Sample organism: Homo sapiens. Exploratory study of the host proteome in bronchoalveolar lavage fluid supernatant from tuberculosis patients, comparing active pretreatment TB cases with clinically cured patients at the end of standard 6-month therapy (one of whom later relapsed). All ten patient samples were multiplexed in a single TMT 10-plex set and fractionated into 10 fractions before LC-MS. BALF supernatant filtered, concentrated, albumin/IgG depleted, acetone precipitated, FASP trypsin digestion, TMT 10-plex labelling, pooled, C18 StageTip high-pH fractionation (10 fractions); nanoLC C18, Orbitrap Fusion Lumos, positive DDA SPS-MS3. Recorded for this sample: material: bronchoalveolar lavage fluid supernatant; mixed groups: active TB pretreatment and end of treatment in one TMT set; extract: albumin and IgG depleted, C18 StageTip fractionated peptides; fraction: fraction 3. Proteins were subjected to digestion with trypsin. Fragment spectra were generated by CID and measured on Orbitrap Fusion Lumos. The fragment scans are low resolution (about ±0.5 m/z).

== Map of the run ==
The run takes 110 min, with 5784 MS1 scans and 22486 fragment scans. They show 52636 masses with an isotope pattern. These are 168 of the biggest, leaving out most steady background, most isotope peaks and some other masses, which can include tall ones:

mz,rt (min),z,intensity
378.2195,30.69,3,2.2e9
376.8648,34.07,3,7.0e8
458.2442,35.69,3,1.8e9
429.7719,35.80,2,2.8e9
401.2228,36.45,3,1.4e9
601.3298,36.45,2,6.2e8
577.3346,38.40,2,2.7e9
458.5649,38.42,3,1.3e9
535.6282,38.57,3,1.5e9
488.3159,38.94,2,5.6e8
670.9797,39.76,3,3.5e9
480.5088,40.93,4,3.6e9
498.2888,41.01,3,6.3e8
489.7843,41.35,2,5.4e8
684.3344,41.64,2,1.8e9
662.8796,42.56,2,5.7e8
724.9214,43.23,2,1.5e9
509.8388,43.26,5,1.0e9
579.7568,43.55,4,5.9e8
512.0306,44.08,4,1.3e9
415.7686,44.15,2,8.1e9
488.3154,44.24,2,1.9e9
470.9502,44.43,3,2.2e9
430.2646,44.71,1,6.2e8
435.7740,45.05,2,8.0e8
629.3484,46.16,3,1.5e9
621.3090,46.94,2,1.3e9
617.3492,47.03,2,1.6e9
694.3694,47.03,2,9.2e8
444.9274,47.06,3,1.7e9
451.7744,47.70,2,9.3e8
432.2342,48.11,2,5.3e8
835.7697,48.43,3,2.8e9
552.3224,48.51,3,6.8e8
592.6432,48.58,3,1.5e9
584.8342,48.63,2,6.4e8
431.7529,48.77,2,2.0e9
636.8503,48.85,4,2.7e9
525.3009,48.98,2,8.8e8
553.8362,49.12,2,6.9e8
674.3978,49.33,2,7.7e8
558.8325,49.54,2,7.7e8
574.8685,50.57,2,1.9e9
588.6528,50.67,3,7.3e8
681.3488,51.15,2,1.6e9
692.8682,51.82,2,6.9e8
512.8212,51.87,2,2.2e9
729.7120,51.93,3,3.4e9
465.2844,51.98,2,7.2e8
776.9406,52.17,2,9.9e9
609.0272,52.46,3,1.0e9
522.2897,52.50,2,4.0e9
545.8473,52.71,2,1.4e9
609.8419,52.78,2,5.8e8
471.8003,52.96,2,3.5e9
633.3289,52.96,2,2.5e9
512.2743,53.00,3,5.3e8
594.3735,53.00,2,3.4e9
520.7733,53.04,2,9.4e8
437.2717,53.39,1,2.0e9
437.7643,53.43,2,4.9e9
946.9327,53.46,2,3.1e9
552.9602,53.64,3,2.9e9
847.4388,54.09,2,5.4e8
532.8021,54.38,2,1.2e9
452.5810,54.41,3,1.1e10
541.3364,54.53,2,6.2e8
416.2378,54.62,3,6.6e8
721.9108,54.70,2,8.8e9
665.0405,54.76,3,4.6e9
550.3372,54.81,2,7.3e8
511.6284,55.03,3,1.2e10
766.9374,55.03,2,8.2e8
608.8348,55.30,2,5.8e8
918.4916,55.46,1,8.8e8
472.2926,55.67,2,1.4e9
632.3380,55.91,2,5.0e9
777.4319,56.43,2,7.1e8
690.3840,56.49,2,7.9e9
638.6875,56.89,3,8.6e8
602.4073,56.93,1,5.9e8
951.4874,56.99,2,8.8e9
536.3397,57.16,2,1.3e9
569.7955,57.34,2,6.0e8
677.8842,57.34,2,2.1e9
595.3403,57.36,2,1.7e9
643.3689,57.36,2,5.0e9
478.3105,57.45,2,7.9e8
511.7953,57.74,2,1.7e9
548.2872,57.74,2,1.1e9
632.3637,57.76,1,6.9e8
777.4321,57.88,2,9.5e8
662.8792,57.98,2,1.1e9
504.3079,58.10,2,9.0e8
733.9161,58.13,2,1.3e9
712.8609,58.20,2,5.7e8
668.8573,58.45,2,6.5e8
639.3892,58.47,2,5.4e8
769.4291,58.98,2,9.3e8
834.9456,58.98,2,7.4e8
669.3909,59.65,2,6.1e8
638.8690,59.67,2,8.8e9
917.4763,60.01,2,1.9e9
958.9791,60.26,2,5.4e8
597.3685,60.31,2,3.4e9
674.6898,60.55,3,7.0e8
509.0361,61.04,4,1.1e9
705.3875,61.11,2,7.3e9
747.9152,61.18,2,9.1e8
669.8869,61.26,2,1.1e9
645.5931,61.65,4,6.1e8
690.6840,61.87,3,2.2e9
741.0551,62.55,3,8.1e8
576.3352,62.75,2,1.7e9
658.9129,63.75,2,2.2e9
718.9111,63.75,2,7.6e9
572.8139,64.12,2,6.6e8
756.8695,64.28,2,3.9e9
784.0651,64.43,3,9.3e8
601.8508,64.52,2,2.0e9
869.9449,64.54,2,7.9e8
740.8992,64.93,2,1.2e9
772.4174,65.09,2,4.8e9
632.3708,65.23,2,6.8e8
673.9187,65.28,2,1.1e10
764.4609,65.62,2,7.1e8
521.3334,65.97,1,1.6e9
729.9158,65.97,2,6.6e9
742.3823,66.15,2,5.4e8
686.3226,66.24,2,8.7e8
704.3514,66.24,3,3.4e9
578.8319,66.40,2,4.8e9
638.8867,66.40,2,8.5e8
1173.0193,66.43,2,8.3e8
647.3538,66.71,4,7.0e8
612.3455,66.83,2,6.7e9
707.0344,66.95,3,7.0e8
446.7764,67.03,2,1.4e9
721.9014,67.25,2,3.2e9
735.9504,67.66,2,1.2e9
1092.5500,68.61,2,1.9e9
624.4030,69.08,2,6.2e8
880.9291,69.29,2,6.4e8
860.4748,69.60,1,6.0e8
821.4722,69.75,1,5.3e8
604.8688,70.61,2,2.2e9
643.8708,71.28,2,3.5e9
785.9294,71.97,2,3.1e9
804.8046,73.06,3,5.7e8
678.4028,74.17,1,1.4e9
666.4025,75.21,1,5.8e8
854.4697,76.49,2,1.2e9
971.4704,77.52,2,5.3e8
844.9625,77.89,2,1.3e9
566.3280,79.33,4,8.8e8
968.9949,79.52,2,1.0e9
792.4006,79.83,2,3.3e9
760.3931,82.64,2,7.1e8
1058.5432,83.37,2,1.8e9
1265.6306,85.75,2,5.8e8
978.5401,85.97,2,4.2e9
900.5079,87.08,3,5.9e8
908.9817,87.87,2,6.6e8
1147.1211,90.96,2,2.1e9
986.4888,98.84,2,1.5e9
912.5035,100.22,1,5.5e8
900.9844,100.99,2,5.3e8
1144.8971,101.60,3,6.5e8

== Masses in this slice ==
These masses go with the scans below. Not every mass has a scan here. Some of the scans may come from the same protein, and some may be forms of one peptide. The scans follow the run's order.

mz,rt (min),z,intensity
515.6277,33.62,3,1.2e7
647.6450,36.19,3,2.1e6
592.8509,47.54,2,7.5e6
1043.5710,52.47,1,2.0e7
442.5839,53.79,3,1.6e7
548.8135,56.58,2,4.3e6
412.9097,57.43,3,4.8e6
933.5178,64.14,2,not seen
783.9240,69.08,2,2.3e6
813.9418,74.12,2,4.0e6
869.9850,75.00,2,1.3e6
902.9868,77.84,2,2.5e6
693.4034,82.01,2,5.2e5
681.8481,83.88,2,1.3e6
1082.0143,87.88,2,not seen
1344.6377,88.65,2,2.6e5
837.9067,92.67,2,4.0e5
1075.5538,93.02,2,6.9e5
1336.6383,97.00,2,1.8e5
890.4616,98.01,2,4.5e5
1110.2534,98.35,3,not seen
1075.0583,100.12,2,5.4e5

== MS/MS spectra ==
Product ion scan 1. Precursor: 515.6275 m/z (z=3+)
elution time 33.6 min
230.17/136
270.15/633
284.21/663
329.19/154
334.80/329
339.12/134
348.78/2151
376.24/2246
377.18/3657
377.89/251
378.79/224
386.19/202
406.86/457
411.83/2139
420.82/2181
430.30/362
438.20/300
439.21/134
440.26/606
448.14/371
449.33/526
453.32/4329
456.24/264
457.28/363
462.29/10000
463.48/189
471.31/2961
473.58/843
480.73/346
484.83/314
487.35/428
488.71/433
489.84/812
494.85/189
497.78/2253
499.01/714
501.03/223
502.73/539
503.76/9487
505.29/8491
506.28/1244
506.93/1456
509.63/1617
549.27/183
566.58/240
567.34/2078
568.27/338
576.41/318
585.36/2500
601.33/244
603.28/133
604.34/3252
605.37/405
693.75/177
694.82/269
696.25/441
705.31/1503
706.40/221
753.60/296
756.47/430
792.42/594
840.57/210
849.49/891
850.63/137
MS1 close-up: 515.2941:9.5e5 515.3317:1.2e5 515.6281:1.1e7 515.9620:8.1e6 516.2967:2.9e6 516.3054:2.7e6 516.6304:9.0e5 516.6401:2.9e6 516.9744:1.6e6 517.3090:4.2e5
Likeliest peptide: [TMT6plex]-VTHEGSTVEK[TMT6plex]
Match confidence: 0.99
Marked peaks: 329.19 [b1], 348.78 [b4++], 376.24 [y1], 377.18 [b5++], 411.83 [b6-H2O++], 420.82 [b6++], 430.30 [b2], 462.29 [b7-H2O++], 471.31 [b7++], 487.35 [y2-H2O], 489.84 [y7++], 505.29 [y2], 506.28 [y2 isotope], 509.63 [parent-H2O+++], 567.34 [b3], 568.27 [b3 isotope], 585.36 [b9++], 604.34 [y3], 605.37 [y3 isotope], 705.31 [y4], 706.40 [y4 isotope], 792.42 [y5], 849.49 [y6], 850.63 [y6 isotope]

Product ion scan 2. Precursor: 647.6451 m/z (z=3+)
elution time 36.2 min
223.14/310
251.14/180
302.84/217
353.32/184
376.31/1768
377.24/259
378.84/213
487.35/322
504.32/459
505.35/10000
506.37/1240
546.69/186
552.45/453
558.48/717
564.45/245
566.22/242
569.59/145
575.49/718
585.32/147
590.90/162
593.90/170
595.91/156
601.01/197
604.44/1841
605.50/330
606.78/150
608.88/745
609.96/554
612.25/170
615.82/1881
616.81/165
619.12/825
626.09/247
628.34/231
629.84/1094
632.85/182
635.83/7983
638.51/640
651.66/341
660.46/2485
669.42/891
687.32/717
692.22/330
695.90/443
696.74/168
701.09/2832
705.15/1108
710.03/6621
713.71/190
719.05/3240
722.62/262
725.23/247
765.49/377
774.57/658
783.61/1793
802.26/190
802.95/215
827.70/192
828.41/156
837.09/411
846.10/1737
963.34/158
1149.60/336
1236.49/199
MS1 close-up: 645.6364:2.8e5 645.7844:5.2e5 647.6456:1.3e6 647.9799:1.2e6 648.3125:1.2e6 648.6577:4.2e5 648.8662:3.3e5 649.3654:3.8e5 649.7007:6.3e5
Against scan 1, the neutral mass is about 396.05 Da heavier. The peaks in common include scan 1's y1, y2 and y3. Shifted by that mass, divided by the ion's charge: scan 1's b1 to 725.23 (b6 here), b5++ to 575.49 (b10++ here), b6++ to 619.12 (b11++ here), b7++ to 669.42 (b12++ here), b9++ to 783.61 (b14++ here).
Likeliest peptide: SYSC[Carbamidomethyl]QVTHEGSTVEK[TMT6plex]
Match confidence: 0.99
Marked peaks: 223.14 [a2], 302.84 [y3++], 376.31 [y1], 377.24 [y1 isotope], 487.35 [y2-H2O], 505.35 [y2], 506.37 [y2 isotope], 564.45 [y13+++], 566.22 [b10-H2O++], 575.49 [b10++], 604.44 [y3], 605.50 [y3 isotope], 608.88 [y9++], 619.12 [b11++], 626.09 [b5], 660.46 [b12-H2O++], 669.42 [b12++], 710.03 [b13-H2O++], 719.05 [b13++], 722.62 [y11++], 725.23 [b6], 783.61 [b14++], 837.09 [y13-H2O++], 846.10 [y13++], 1149.60 [b10], 1236.49 [b11]

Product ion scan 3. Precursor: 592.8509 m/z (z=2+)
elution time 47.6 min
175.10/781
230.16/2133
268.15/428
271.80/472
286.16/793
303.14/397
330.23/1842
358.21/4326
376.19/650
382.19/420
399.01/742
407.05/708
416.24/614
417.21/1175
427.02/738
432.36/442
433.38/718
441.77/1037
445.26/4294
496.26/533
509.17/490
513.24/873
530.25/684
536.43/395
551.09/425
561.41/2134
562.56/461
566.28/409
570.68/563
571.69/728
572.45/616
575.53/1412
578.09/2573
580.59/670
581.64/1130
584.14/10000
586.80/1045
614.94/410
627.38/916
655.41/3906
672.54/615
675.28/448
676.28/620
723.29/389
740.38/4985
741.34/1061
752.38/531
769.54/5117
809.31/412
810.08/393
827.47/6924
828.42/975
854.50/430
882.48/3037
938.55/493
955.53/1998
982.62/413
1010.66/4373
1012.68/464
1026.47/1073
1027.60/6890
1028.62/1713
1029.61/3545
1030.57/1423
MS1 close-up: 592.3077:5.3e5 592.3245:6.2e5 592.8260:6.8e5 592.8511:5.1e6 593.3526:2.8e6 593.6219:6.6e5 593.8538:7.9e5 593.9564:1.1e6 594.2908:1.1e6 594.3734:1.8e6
Likeliest peptide: [TMT6plex]-QSPINLQR
Match confidence: 0.99
Marked peaks: 175.10 [y1], 286.16 [y2-NH3], 303.14 [y2], 330.23 [a1], 358.21 [b1], 416.24 [y3], 417.21 [a2], 445.26 [b2], 513.24 [y4-NH3], 530.25 [y4], 584.14 [parent-H2O++], 627.38 [a4], 655.41 [b4], 740.38 [y6], 741.34 [y6 isotope], 752.38 [b5-NH3], 769.54 [b5], 827.47 [y7], 828.42 [y7 isotope], 854.50 [a6], 882.48 [b6], 982.62 [a7], 1010.66 [b7]

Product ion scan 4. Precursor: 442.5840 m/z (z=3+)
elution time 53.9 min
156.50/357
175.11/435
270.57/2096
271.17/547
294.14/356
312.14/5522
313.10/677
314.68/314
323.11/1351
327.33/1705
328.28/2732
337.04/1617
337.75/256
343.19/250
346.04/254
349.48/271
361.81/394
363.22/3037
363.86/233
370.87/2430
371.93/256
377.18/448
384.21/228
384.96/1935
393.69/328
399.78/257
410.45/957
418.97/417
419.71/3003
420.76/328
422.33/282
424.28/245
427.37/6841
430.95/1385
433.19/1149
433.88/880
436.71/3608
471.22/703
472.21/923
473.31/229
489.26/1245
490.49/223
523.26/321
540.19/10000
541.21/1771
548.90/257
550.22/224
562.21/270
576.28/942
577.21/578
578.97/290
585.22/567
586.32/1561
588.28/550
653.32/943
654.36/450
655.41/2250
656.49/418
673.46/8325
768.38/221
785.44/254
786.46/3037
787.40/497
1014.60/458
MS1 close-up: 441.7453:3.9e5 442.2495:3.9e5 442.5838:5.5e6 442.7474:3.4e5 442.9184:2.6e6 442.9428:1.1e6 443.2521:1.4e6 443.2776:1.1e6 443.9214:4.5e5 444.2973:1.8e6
Likeliest peptide: [TMT6plex]-LENSLLDHR
Match confidence: 0.99
Marked peaks: 175.11 [y1], 270.57 [y4++], 294.14 [y2-H2O], 312.14 [y2], 327.33 [y5++], 328.28 [b4-H2O++], 337.04 [b4++], 343.19 [b1], 370.87 [y6++], 384.96 [b5-H2O++], 393.69 [b5++], 427.37 [y3 or y7++], 436.71 [parent-H2O+++], 472.21 [b2], 473.31 [b2 isotope], 523.26 [y4-NH3], 540.19 [y4], 541.21 [y4 isotope], 576.28 [b8++], 586.32 [b3], 653.32 [y5], 654.36 [y5 isotope], 655.41 [b4-H2O], 656.49 [b4-H2O isotope], 673.46 [b4], 768.38 [b5-H2O], 786.46 [b5], 787.40 [b5 isotope], 1014.60 [b7]

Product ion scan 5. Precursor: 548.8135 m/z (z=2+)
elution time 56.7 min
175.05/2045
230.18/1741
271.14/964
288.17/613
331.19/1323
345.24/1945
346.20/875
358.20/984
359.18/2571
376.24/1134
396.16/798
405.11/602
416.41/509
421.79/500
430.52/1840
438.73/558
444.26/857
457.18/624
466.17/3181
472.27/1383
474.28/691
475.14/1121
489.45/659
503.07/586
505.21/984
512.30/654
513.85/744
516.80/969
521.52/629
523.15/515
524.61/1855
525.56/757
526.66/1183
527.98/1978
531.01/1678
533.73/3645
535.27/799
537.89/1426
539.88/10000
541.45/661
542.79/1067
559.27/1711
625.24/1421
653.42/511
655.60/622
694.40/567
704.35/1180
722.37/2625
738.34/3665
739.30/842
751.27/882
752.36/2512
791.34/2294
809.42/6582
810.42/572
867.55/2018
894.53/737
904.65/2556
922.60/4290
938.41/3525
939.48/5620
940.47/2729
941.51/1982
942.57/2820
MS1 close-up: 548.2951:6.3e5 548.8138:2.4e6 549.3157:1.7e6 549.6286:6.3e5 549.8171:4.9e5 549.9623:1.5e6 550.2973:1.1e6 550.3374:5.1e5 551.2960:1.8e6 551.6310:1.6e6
Likeliest peptide: [TMT6plex]-ELSYSLR
Match confidence: 0.99
Marked peaks: 175.05 [y1], 271.14 [y2-NH3], 288.17 [y2], 331.19 [a1], 358.20 [y3-NH3], 359.18 [b1], 444.26 [a2], 472.27 [b2], 539.88 [parent-H2O++], 559.27 [b3], 625.24 [y5], 694.40 [a4], 704.35 [b4-H2O], 722.37 [b4], 738.34 [y6], 739.30 [y6 isotope], 791.34 [b5-H2O], 809.42 [b5], 810.42 [b5 isotope], 894.53 [a6], 922.60 [b6]

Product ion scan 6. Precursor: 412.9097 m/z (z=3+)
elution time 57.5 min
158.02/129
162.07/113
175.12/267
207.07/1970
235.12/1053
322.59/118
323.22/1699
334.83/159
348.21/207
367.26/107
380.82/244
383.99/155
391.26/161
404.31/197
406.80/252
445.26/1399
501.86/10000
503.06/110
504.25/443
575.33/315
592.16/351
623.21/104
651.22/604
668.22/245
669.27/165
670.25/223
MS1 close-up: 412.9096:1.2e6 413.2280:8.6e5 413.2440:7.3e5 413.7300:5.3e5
Likeliest peptide: SFLEDIRK[TMT6plex]
Match confidence: 0.99
Marked peaks: 207.07 [a2], 235.12 [b2], 323.22 [y3++], 348.21 [b3], 380.82 [y4++], 445.26 [y5++], 501.86 [y6++], 575.33 [y7++], 592.16 [b5]

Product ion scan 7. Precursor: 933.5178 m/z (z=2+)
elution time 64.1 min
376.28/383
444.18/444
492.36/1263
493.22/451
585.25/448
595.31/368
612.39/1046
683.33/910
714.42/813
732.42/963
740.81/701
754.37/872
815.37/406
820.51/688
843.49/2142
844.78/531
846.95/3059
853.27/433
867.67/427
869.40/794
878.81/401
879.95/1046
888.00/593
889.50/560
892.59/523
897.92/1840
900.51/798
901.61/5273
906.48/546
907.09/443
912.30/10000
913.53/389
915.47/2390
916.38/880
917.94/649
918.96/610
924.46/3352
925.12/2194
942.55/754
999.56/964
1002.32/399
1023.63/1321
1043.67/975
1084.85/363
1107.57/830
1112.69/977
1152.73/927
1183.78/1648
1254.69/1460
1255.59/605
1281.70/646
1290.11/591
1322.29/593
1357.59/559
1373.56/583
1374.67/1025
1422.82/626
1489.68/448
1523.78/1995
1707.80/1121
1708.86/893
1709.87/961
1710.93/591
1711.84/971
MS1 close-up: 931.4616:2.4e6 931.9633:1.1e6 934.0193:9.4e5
Likeliest peptide: [TMT6plex]-INQEEVGLAAPAPTAR
Match confidence: 0.99
Marked peaks: 444.18 [y4], 585.25 [b3], 595.31 [y6-NH3], 612.39 [y6], 683.33 [y7], 714.42 [b4], 754.37 [y8], 843.49 [b5], 867.67 [y9], 906.48 [y10-H2O], 942.55 [b6], 999.56 [b7], 1023.63 [y11], 1112.69 [b8], 1152.73 [y12], 1183.78 [b9], 1254.69 [b10], 1255.59 [b10 isotope], 1281.70 [y13], 1422.82 [b12], 1523.78 [y15]

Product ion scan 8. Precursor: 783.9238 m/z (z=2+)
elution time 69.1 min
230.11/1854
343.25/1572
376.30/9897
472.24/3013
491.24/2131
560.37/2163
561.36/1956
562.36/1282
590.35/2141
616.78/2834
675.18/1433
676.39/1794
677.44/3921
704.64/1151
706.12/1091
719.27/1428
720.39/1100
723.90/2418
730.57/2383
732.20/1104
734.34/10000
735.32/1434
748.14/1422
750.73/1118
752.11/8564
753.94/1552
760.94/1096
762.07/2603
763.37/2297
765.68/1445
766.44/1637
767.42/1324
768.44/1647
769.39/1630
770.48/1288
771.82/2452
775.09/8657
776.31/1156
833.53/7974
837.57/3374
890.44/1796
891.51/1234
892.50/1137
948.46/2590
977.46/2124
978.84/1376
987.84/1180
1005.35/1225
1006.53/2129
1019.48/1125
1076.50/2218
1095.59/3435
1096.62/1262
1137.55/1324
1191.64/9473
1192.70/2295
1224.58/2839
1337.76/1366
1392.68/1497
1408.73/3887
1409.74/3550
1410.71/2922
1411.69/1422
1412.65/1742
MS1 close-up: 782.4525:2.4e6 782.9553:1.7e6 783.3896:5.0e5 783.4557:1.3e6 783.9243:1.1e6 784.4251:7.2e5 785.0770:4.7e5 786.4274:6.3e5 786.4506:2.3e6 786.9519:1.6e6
Likeliest peptide: [TMT6plex]-IEFDNEVDK[TMT6plex]
Match confidence: 0.99
Marked peaks: 343.25 [b1], 376.30 [y1], 472.24 [b2], 491.24 [y2], 590.35 [y3], 719.27 [y4], 734.34 [b4], 735.32 [b4 isotope], 775.09 [parent-H2O++], 833.53 [y5], 948.46 [y6], 977.46 [b6], 1076.50 [b7], 1095.59 [y7], 1096.62 [y7 isotope], 1191.64 [b8], 1192.70 [b8 isotope], 1224.58 [y8]

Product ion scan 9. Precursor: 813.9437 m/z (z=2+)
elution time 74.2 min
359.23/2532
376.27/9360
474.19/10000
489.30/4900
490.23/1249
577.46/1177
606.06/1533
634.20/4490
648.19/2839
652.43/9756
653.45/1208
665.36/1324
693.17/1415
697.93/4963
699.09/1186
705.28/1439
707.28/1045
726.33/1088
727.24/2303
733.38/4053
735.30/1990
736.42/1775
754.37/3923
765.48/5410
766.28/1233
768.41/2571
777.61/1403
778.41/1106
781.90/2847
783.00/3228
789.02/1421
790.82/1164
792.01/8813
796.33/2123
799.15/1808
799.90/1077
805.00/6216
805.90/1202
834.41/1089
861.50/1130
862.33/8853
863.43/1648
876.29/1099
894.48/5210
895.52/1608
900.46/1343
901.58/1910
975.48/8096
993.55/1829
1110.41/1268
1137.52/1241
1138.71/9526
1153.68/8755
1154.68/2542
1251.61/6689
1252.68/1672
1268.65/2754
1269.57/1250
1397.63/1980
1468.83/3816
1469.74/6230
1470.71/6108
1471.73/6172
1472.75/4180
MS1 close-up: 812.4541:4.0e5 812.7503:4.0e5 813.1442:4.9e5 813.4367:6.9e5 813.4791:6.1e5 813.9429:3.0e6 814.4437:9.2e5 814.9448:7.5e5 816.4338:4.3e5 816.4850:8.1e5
Likeliest peptide: [TMT6plex]-EDC[Carbamidomethyl]VEIYIK[TMT6plex]
Match confidence: 0.99
Marked peaks: 359.23 [b1], 376.27 [y1], 474.19 [b2], 489.30 [y2], 490.23 [y2 isotope], 577.46 [y7++], 634.20 [b3], 652.43 [y3], 653.45 [y3 isotope], 733.38 [b4], 765.48 [y4], 766.28 [y4 isotope], 805.00 [parent-H2O++], 834.41 [a5], 862.33 [b5], 863.43 [b5 isotope], 894.48 [y5], 895.52 [y5 isotope], 975.48 [b6], 993.55 [y6], 1153.68 [y7], 1154.68 [y7 isotope], 1251.61 [b8], 1252.68 [b8 isotope], 1268.65 [y8], 1269.57 [y8 isotope]

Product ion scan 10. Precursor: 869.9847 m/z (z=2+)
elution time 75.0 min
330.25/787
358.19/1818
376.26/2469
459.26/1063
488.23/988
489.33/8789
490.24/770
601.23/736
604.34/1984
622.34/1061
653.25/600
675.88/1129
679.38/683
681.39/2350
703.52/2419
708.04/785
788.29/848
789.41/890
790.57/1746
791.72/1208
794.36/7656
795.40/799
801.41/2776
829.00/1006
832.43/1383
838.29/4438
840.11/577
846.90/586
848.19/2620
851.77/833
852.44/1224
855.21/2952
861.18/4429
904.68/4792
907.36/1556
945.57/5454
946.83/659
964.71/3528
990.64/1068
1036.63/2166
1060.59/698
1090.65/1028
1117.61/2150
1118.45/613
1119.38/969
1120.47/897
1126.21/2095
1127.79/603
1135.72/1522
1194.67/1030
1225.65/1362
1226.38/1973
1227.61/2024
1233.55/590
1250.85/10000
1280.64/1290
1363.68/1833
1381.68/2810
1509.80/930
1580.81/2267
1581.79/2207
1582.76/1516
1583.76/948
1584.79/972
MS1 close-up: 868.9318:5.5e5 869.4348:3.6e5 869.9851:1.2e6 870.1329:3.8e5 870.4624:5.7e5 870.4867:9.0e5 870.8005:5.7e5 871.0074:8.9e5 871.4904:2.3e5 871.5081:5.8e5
Likeliest peptide: [TMT6plex]-QTYGDIEVDLK[TMT6plex]
Match confidence: 0.99
Marked peaks: 330.25 [a1], 358.19 [b1], 376.26 [y1], 459.26 [b2], 489.33 [y2], 490.24 [y2 isotope], 604.34 [y3 or b3-H2O], 622.34 [b3], 679.38 [b4], 703.52 [y4], 794.36 [b5], 795.40 [b5 isotope], 832.43 [y5], 861.18 [parent-H2O++], 907.36 [b6], 945.57 [y6], 1036.63 [b7], 1060.59 [y7], 1117.61 [y8], 1233.55 [b9-NH3], 1280.64 [y9], 1363.68 [b10], 1381.68 [y10]

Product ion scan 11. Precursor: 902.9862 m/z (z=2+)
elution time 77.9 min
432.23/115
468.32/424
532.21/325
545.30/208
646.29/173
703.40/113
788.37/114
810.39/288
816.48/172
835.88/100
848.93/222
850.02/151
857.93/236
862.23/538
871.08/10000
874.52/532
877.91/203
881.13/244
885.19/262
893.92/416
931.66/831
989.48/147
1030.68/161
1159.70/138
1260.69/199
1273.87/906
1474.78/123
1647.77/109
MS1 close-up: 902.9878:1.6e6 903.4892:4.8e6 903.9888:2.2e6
Likeliest peptide: [TMT6plex]-TTLTGLDVQDM[Oxidation]LPR
Match confidence: 0.99
Marked peaks: 532.21 [y4], 545.30 [b3], 703.40 [b5], 874.52 [y7], 893.92 [parent-H2O++], 931.66 [b7], 1030.68 [b8], 1273.87 [b10]

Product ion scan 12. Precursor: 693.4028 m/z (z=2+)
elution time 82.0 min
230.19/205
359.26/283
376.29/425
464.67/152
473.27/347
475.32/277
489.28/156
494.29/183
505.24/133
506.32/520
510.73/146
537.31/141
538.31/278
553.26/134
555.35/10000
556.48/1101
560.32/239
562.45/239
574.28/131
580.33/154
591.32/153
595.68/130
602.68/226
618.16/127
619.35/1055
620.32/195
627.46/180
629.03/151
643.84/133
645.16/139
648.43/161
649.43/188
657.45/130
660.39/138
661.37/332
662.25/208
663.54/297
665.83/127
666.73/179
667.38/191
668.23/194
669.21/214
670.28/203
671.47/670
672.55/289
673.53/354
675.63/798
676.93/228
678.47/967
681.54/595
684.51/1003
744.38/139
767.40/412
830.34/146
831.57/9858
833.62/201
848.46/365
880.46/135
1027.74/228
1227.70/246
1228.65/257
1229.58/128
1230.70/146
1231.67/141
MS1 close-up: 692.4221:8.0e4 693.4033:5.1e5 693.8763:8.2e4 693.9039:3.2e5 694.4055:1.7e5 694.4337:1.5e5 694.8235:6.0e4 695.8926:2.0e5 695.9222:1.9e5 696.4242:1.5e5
Likeliest peptide: [TMT6plex]-EFLPDPALVR
Match confidence: 0.99
Marked peaks: 359.26 [b1], 506.32 [b2], 538.31 [y5-NH3], 555.35 [y5], 556.48 [y5 isotope], 619.35 [b3], 620.32 [b3 isotope], 684.51 [parent-H2O++], 767.40 [y7], 831.57 [b5], 1027.74 [y9]

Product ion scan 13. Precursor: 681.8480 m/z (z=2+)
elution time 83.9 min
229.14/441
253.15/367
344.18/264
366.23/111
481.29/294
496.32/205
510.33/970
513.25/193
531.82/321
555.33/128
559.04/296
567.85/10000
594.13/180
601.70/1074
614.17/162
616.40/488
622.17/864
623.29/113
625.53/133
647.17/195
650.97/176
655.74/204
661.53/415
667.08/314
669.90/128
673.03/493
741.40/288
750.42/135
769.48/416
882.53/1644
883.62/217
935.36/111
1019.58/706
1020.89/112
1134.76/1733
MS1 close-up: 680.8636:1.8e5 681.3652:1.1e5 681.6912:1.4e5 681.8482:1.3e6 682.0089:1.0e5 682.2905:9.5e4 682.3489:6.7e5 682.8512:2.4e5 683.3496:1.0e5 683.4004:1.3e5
Likeliest peptide: [TMT6plex]-YNDFLHDPL
Match confidence: 0.99
Marked peaks: 229.14 [y2], 344.18 [y3], 481.29 [y4], 510.33 [b6++], 567.85 [b7++], 616.40 [b8++], 622.17 [b3], 623.29 [b3 isotope], 673.03 [parent-H2O++], 769.48 [b4], 882.53 [b5], 883.62 [b5 isotope], 1019.58 [b6], 1134.76 [b7]

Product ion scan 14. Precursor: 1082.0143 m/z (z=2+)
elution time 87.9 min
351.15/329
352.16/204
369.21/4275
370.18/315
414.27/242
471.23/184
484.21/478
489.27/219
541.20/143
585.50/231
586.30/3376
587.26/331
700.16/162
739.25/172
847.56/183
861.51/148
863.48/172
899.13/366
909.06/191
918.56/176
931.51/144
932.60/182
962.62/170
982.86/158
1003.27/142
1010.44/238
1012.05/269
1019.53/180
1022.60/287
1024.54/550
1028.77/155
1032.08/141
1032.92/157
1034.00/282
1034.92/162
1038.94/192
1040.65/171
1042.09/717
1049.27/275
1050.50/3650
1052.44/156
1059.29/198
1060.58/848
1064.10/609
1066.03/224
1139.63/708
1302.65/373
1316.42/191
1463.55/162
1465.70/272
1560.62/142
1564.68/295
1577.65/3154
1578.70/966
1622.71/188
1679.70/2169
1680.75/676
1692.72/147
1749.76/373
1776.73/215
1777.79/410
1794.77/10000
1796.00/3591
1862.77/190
Likeliest peptide: [TMT6plex]-ALGN[Deamidated]NFYEYYVDDPPR
Match confidence: 0.95
Marked peaks: 351.15 [y3-H2O], 369.21 [y3], 370.18 [y3 isotope], 414.27 [b2], 484.21 [y4], 586.30 [b4], 587.26 [b4 isotope], 1010.44 [b7], 1024.54 [y8], 1139.63 [b8], 1302.65 [b9], 1465.70 [b10], 1564.68 [b11], 1577.65 [y12], 1578.70 [y12 isotope], 1679.70 [b12], 1680.75 [b12 isotope], 1749.76 [y14], 1776.73 [b13-H2O], 1777.79 [b13-NH3], 1794.77 [b13]

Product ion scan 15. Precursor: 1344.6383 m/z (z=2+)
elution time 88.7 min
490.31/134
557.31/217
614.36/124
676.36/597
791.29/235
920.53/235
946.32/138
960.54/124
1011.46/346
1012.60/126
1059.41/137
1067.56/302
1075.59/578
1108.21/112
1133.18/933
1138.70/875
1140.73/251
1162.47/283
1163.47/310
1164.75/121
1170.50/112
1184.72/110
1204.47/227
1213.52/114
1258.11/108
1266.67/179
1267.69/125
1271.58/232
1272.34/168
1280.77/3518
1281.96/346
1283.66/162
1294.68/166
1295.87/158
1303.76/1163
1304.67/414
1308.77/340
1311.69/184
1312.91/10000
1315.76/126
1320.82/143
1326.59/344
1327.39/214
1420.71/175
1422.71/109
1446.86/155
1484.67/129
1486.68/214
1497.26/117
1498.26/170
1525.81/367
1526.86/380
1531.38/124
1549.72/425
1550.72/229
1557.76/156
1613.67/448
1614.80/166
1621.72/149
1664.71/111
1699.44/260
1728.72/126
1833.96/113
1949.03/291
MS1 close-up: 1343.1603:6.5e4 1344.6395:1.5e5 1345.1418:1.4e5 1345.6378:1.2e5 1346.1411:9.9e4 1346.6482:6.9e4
Likeliest peptide: [TMT6plex]-DVLGM[Oxidation]AQDEM[Oxidation]AQAFEDWNK[TMT6plex]
Match confidence: 0.90
Marked peaks: 557.31 [b3], 676.36 [y3], 791.29 [y4], 920.53 [y5], 1067.56 [y6], 1075.59 [b8], 1138.70 [y7], 1204.47 [b9], 1613.67 [y11], 1614.80 [y11 isotope]

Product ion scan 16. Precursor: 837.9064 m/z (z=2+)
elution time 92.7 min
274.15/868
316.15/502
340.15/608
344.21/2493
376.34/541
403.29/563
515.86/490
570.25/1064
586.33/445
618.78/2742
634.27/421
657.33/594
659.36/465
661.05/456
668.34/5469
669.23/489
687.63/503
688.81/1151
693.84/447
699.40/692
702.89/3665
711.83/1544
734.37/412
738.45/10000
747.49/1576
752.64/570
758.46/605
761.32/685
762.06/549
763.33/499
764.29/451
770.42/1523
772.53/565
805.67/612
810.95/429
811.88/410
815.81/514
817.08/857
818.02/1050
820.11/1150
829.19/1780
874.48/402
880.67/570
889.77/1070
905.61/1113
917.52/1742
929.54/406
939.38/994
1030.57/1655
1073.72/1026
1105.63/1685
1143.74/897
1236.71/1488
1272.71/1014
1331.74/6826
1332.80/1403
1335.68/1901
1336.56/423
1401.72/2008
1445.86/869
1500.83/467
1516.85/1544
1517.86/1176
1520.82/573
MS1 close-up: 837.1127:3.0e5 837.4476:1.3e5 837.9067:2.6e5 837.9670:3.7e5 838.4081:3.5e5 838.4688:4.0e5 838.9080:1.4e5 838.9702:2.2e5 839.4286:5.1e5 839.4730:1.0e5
Likeliest peptide: [TMT6plex]-QDILDDSGYVSAY
Match confidence: 0.90
Marked peaks: 340.15 [y3], 586.33 [b3], 659.36 [y6], 699.40 [b4], 829.19 [parent-H2O++], 929.54 [b6], 1073.72 [b8], 1236.71 [b9], 1335.68 [b10], 1336.56 [b10 isotope]

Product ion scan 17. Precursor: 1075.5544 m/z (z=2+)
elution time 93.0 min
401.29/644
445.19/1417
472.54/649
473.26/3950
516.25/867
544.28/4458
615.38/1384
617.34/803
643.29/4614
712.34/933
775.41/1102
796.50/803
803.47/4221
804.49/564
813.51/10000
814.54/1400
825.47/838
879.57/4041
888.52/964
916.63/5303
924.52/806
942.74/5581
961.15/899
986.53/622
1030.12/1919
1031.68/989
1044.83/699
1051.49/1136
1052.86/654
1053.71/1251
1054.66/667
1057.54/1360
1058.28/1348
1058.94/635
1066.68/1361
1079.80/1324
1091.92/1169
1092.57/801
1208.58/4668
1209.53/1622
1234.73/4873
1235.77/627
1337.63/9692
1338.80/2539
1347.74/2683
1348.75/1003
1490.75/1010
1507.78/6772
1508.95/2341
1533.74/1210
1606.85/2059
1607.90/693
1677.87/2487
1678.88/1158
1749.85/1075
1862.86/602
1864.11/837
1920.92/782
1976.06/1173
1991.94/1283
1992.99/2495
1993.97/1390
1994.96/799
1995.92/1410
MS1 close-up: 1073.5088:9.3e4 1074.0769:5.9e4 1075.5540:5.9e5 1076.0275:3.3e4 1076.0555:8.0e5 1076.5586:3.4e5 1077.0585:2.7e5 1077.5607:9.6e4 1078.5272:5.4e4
Likeliest peptide: [TMT6plex]-GGEAVC[Carbamidomethyl]LYEEPVSELLR
Match confidence: 0.99
Marked peaks: 401.29 [y3], 445.19 [a3], 473.26 [b3], 516.25 [a4], 544.28 [b4], 615.38 [a5], 617.34 [y5], 643.29 [b5], 775.41 [a6], 796.50 [y7-NH3], 803.47 [b6], 804.49 [b6 isotope], 813.51 [y7], 814.54 [y7 isotope], 888.52 [a7], 916.63 [b7], 924.52 [y8-H2O], 942.74 [y8], 1066.68 [parent-H2O++], 1208.58 [b9], 1209.53 [b9 isotope], 1234.73 [y10], 1235.77 [y10 isotope], 1337.63 [b10], 1338.80 [b10 isotope], 1347.74 [y11], 1348.75 [y11 isotope], 1490.75 [y12-NH3], 1507.78 [y12], 1508.95 [y12 isotope], 1533.74 [b12], 1606.85 [y13], 1607.90 [y13 isotope], 1677.87 [y14], 1678.88 [y14 isotope], 1749.85 [b14], 1862.86 [b15], 1864.11 [y16], 1976.06 [b16]

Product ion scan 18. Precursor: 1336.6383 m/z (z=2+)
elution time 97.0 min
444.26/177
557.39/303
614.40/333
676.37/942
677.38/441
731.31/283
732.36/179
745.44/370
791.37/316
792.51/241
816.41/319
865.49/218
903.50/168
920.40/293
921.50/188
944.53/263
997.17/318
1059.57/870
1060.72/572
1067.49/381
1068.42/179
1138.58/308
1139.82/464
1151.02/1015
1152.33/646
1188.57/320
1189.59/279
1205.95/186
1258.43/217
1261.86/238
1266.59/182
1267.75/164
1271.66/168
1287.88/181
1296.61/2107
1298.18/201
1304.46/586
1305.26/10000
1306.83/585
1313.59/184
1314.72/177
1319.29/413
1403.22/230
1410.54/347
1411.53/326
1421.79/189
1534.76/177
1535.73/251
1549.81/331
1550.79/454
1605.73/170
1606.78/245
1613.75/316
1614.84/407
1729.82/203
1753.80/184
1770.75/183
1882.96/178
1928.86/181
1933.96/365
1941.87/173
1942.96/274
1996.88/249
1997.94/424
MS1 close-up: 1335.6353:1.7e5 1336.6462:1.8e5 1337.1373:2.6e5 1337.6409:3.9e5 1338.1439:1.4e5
Compared with scan 15, this peptide measures about 16.00 Da lighter. Recurring here: scan 15's b3, y3, y4, y5, y6, y7 and y11. Shifted by that mass: scan 15's b8 to 1059.57, b9 to 1188.57.
Likeliest peptide: [TMT6plex]-DVLGMAQDEM[Oxidation]AQAFEDWNK[TMT6plex]
Match confidence: 0.99
Marked peaks: 444.26 [b2], 557.39 [b3], 614.40 [b4], 676.37 [y3], 677.38 [y3 isotope], 745.44 [b5], 791.37 [y4], 816.41 [b6], 920.40 [y5], 921.50 [y5 isotope], 944.53 [b7], 1059.57 [b8], 1060.72 [b8 isotope], 1067.49 [y6], 1068.42 [y6 isotope], 1138.58 [y7], 1188.57 [b9], 1189.59 [b9 isotope], 1266.59 [y8], 1267.75 [y8 isotope], 1534.76 [b12], 1605.73 [b13], 1613.75 [y11], 1996.88 [b16]

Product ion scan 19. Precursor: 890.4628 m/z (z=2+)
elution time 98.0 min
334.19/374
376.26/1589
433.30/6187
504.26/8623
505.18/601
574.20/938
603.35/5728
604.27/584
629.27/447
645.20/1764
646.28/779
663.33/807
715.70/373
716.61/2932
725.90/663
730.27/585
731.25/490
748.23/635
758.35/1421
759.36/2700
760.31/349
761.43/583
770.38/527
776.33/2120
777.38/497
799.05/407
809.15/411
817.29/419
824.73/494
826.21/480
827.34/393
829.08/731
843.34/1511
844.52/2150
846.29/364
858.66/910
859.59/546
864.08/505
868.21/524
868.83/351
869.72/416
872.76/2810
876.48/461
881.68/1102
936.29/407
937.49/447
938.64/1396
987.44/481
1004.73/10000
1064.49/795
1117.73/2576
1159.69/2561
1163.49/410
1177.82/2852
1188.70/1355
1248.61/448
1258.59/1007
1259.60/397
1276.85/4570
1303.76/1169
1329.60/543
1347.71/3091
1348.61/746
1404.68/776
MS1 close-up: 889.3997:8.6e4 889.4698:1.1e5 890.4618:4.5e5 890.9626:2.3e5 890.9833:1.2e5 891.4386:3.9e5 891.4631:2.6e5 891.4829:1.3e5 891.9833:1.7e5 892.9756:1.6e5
Likeliest peptide: EEAFDAIC[Carbamidomethyl]QLVAGK[TMT6plex]
Match confidence: 0.99
Marked peaks: 376.26 [y1], 433.30 [y2], 504.26 [y3], 505.18 [y3 isotope], 574.20 [b5-H2O], 603.35 [y4], 604.27 [y4 isotope], 645.20 [b6-H2O], 646.28 [b6-H2O isotope], 663.33 [b6], 716.61 [y5], 725.90 [y11++], 758.35 [b7-H2O], 761.43 [y12++], 776.33 [b7], 777.38 [b7 isotope], 844.52 [y6], 881.68 [parent-H2O++], 936.29 [b8], 1004.73 [y7], 1064.49 [b9], 1117.73 [y8], 1159.69 [b10-H2O], 1188.70 [y9], 1248.61 [a11], 1258.59 [b11-H2O], 1276.85 [b11], 1303.76 [y10], 1329.60 [b12-H2O], 1347.71 [b12], 1348.61 [b12 isotope], 1404.68 [b13]

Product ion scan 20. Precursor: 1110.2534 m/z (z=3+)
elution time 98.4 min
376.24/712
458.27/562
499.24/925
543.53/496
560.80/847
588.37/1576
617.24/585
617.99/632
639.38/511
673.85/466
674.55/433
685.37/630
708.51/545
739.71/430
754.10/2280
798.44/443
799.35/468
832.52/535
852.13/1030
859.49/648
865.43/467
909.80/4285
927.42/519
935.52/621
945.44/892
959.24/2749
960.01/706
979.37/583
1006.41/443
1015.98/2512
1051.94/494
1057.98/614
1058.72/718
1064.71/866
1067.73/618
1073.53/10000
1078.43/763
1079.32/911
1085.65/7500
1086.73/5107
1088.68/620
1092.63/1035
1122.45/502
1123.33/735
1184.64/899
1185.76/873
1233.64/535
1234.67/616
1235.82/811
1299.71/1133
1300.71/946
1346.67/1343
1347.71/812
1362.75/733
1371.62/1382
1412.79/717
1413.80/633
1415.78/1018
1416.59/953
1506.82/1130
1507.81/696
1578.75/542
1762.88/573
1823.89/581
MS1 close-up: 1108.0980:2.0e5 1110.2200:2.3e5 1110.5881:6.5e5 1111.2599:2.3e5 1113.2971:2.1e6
Likeliest peptide: [TMT6plex]-GPDGELHANLLC[Carbamidomethyl]PVDVLDVPEGTLPDK[TMT6plex]
Match confidence: 0.99
Marked peaks: 376.24 [y1], 499.24 [b3], 543.53 [y8++], 560.80 [b9++], 588.37 [y3], 617.24 [b10++], 673.85 [b11++], 685.37 [b5], 754.10 [b12++], 798.44 [b6], 852.13 [b14++], 859.49 [y6], 909.80 [b15++], 935.52 [b7], 959.24 [b16++], 1015.98 [b17++], 1073.53 [b18++], 1085.65 [y8], 1086.73 [y8 isotope], 1092.63 [a9], 1184.64 [y9], 1233.64 [b10], 1235.82 [b21++], 1299.71 [y10], 1300.71 [y10 isotope], 1346.67 [b11], 1347.71 [b11 isotope], 1371.62 [b24++], 1412.79 [y11], 1413.80 [y11 isotope], 1415.78 [y24++], 1506.82 [b12], 1507.81 [b12 isotope]

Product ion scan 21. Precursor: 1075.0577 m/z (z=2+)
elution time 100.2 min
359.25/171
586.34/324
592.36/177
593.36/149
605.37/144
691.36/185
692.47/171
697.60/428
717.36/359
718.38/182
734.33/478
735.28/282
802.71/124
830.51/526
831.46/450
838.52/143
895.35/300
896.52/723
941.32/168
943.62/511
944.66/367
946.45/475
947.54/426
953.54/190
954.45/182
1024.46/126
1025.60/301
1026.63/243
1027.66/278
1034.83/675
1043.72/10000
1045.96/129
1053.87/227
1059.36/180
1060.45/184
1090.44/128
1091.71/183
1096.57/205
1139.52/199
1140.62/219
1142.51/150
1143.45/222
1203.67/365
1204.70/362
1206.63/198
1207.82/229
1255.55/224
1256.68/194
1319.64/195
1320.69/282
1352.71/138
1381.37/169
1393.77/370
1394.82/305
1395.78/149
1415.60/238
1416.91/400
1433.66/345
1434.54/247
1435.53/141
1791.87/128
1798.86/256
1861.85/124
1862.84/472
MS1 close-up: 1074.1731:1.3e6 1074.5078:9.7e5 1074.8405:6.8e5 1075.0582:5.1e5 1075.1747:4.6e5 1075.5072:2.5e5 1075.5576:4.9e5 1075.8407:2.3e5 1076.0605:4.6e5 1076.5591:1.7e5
Likeliest peptide: [TMT6plex]-ELNMIIM[Oxidation]LPDETTDLR
Match confidence: 0.90
Marked peaks: 359.25 [b1], 586.34 [b3], 605.37 [y5], 734.33 [y6], 735.28 [y6 isotope], 830.51 [b5], 943.62 [b6], 944.66 [b6 isotope], 946.45 [y8], 1203.67 [b8]

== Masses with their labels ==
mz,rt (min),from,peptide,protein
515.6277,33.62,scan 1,[TMT6plex]-VTHEGSTVEK[TMT6plex],Immunoglobulin lambda-1 light chain (P0DOX8) (or a close relative)
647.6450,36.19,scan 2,SYSC[Carbamidomethyl]QVTHEGSTVEK[TMT6plex],Immunoglobulin lambda-1 light chain (P0DOX8) (or a close relative)
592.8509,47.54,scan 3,[TMT6plex]-QSPINLQR,CA6
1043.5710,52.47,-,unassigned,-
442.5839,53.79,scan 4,[TMT6plex]-LENSLLDHR,CA6
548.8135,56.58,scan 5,[TMT6plex]-ELSYSLR,MANBA
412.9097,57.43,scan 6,SFLEDIRK[TMT6plex],PGD
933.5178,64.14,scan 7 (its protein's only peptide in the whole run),[TMT6plex]-INQEEVGLAAPAPTAR,MNDA (rests on one peptide)
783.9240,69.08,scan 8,[TMT6plex]-IEFDNEVDK[TMT6plex],PTPRC
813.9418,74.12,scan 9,[TMT6plex]-EDC[Carbamidomethyl]VEIYIK[TMT6plex],SELL (or a close relative)
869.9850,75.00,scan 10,[TMT6plex]-QTYGDIEVDLK[TMT6plex],PTPRC
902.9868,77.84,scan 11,[TMT6plex]-TTLTGLDVQDM[Oxidation]LPR,CA6
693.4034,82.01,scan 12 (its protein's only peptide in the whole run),[TMT6plex]-EFLPDPALVR,NLRC4 (rests on one peptide)
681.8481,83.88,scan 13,[TMT6plex]-YNDFLHDPL,PLBD2
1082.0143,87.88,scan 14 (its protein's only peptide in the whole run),[TMT6plex]-ALGN[Deamidated]NFYEYYVDDPPR,GCHFR (rests on one peptide)
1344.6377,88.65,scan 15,[TMT6plex]-DVLGM[Oxidation]AQDEM[Oxidation]AQAFEDWNK[TMT6plex],PGD
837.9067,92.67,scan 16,[TMT6plex]-QDILDDSGYVSAY,TPPP3
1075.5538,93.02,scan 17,[TMT6plex]-GGEAVC[Carbamidomethyl]LYEEPVSELLR,MANBA
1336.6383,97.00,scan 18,[TMT6plex]-DVLGMAQDEM[Oxidation]AQAFEDWNK[TMT6plex],PGD
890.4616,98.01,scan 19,EEAFDAIC[Carbamidomethyl]QLVAGK[TMT6plex],TPPP3
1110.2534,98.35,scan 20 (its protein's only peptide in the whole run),[TMT6plex]-GPDGELHANLLC[Carbamidomethyl]PVDVLDVPEGTLPDK[TMT6plex],IDS (rests on one peptide)
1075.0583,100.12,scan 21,[TMT6plex]-ELNMIIM[Oxidation]LPDETTDLR,SERPINB6

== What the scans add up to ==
- Scans 1 and 2: 2 peptides of Immunoglobulin lambda-1 light chain (P0DOX8). These scans cover residues 194-208 of its 216 residues. Each could also come from a close relative.
- Scans 3, 4 and 11: 3 peptides of Carbonic anhydrase 6 (CA6, P23280). These scans cover residues 47-54, 194-207 and 247-255 of its 308 residues.
- Scans 5 and 17: 2 peptides of Beta-mannosidase (MANBA, O00462). These scans cover residues 20-26 and 743-759 of its 879 residues.
- Scans 6, 15 and 18: 2 peptides of 6-phosphogluconate dehydrogenase, decarboxylating (PGD, P52209). These scans cover residues 207-225 and 318-325 of its 483 residues.
- Scans 8 and 10: 2 peptides of Receptor-type tyrosine-protein phosphatase C (PTPRC, P08575). These scans cover residues 1081-1091 and 1246-1254 of its 1306 residues.
- Scans 16 and 19: 2 peptides of Tubulin polymerization-promoting protein family member 3 (TPPP3, Q9BW30). These scans cover residues 93-106 and 152-164 of its 176 residues.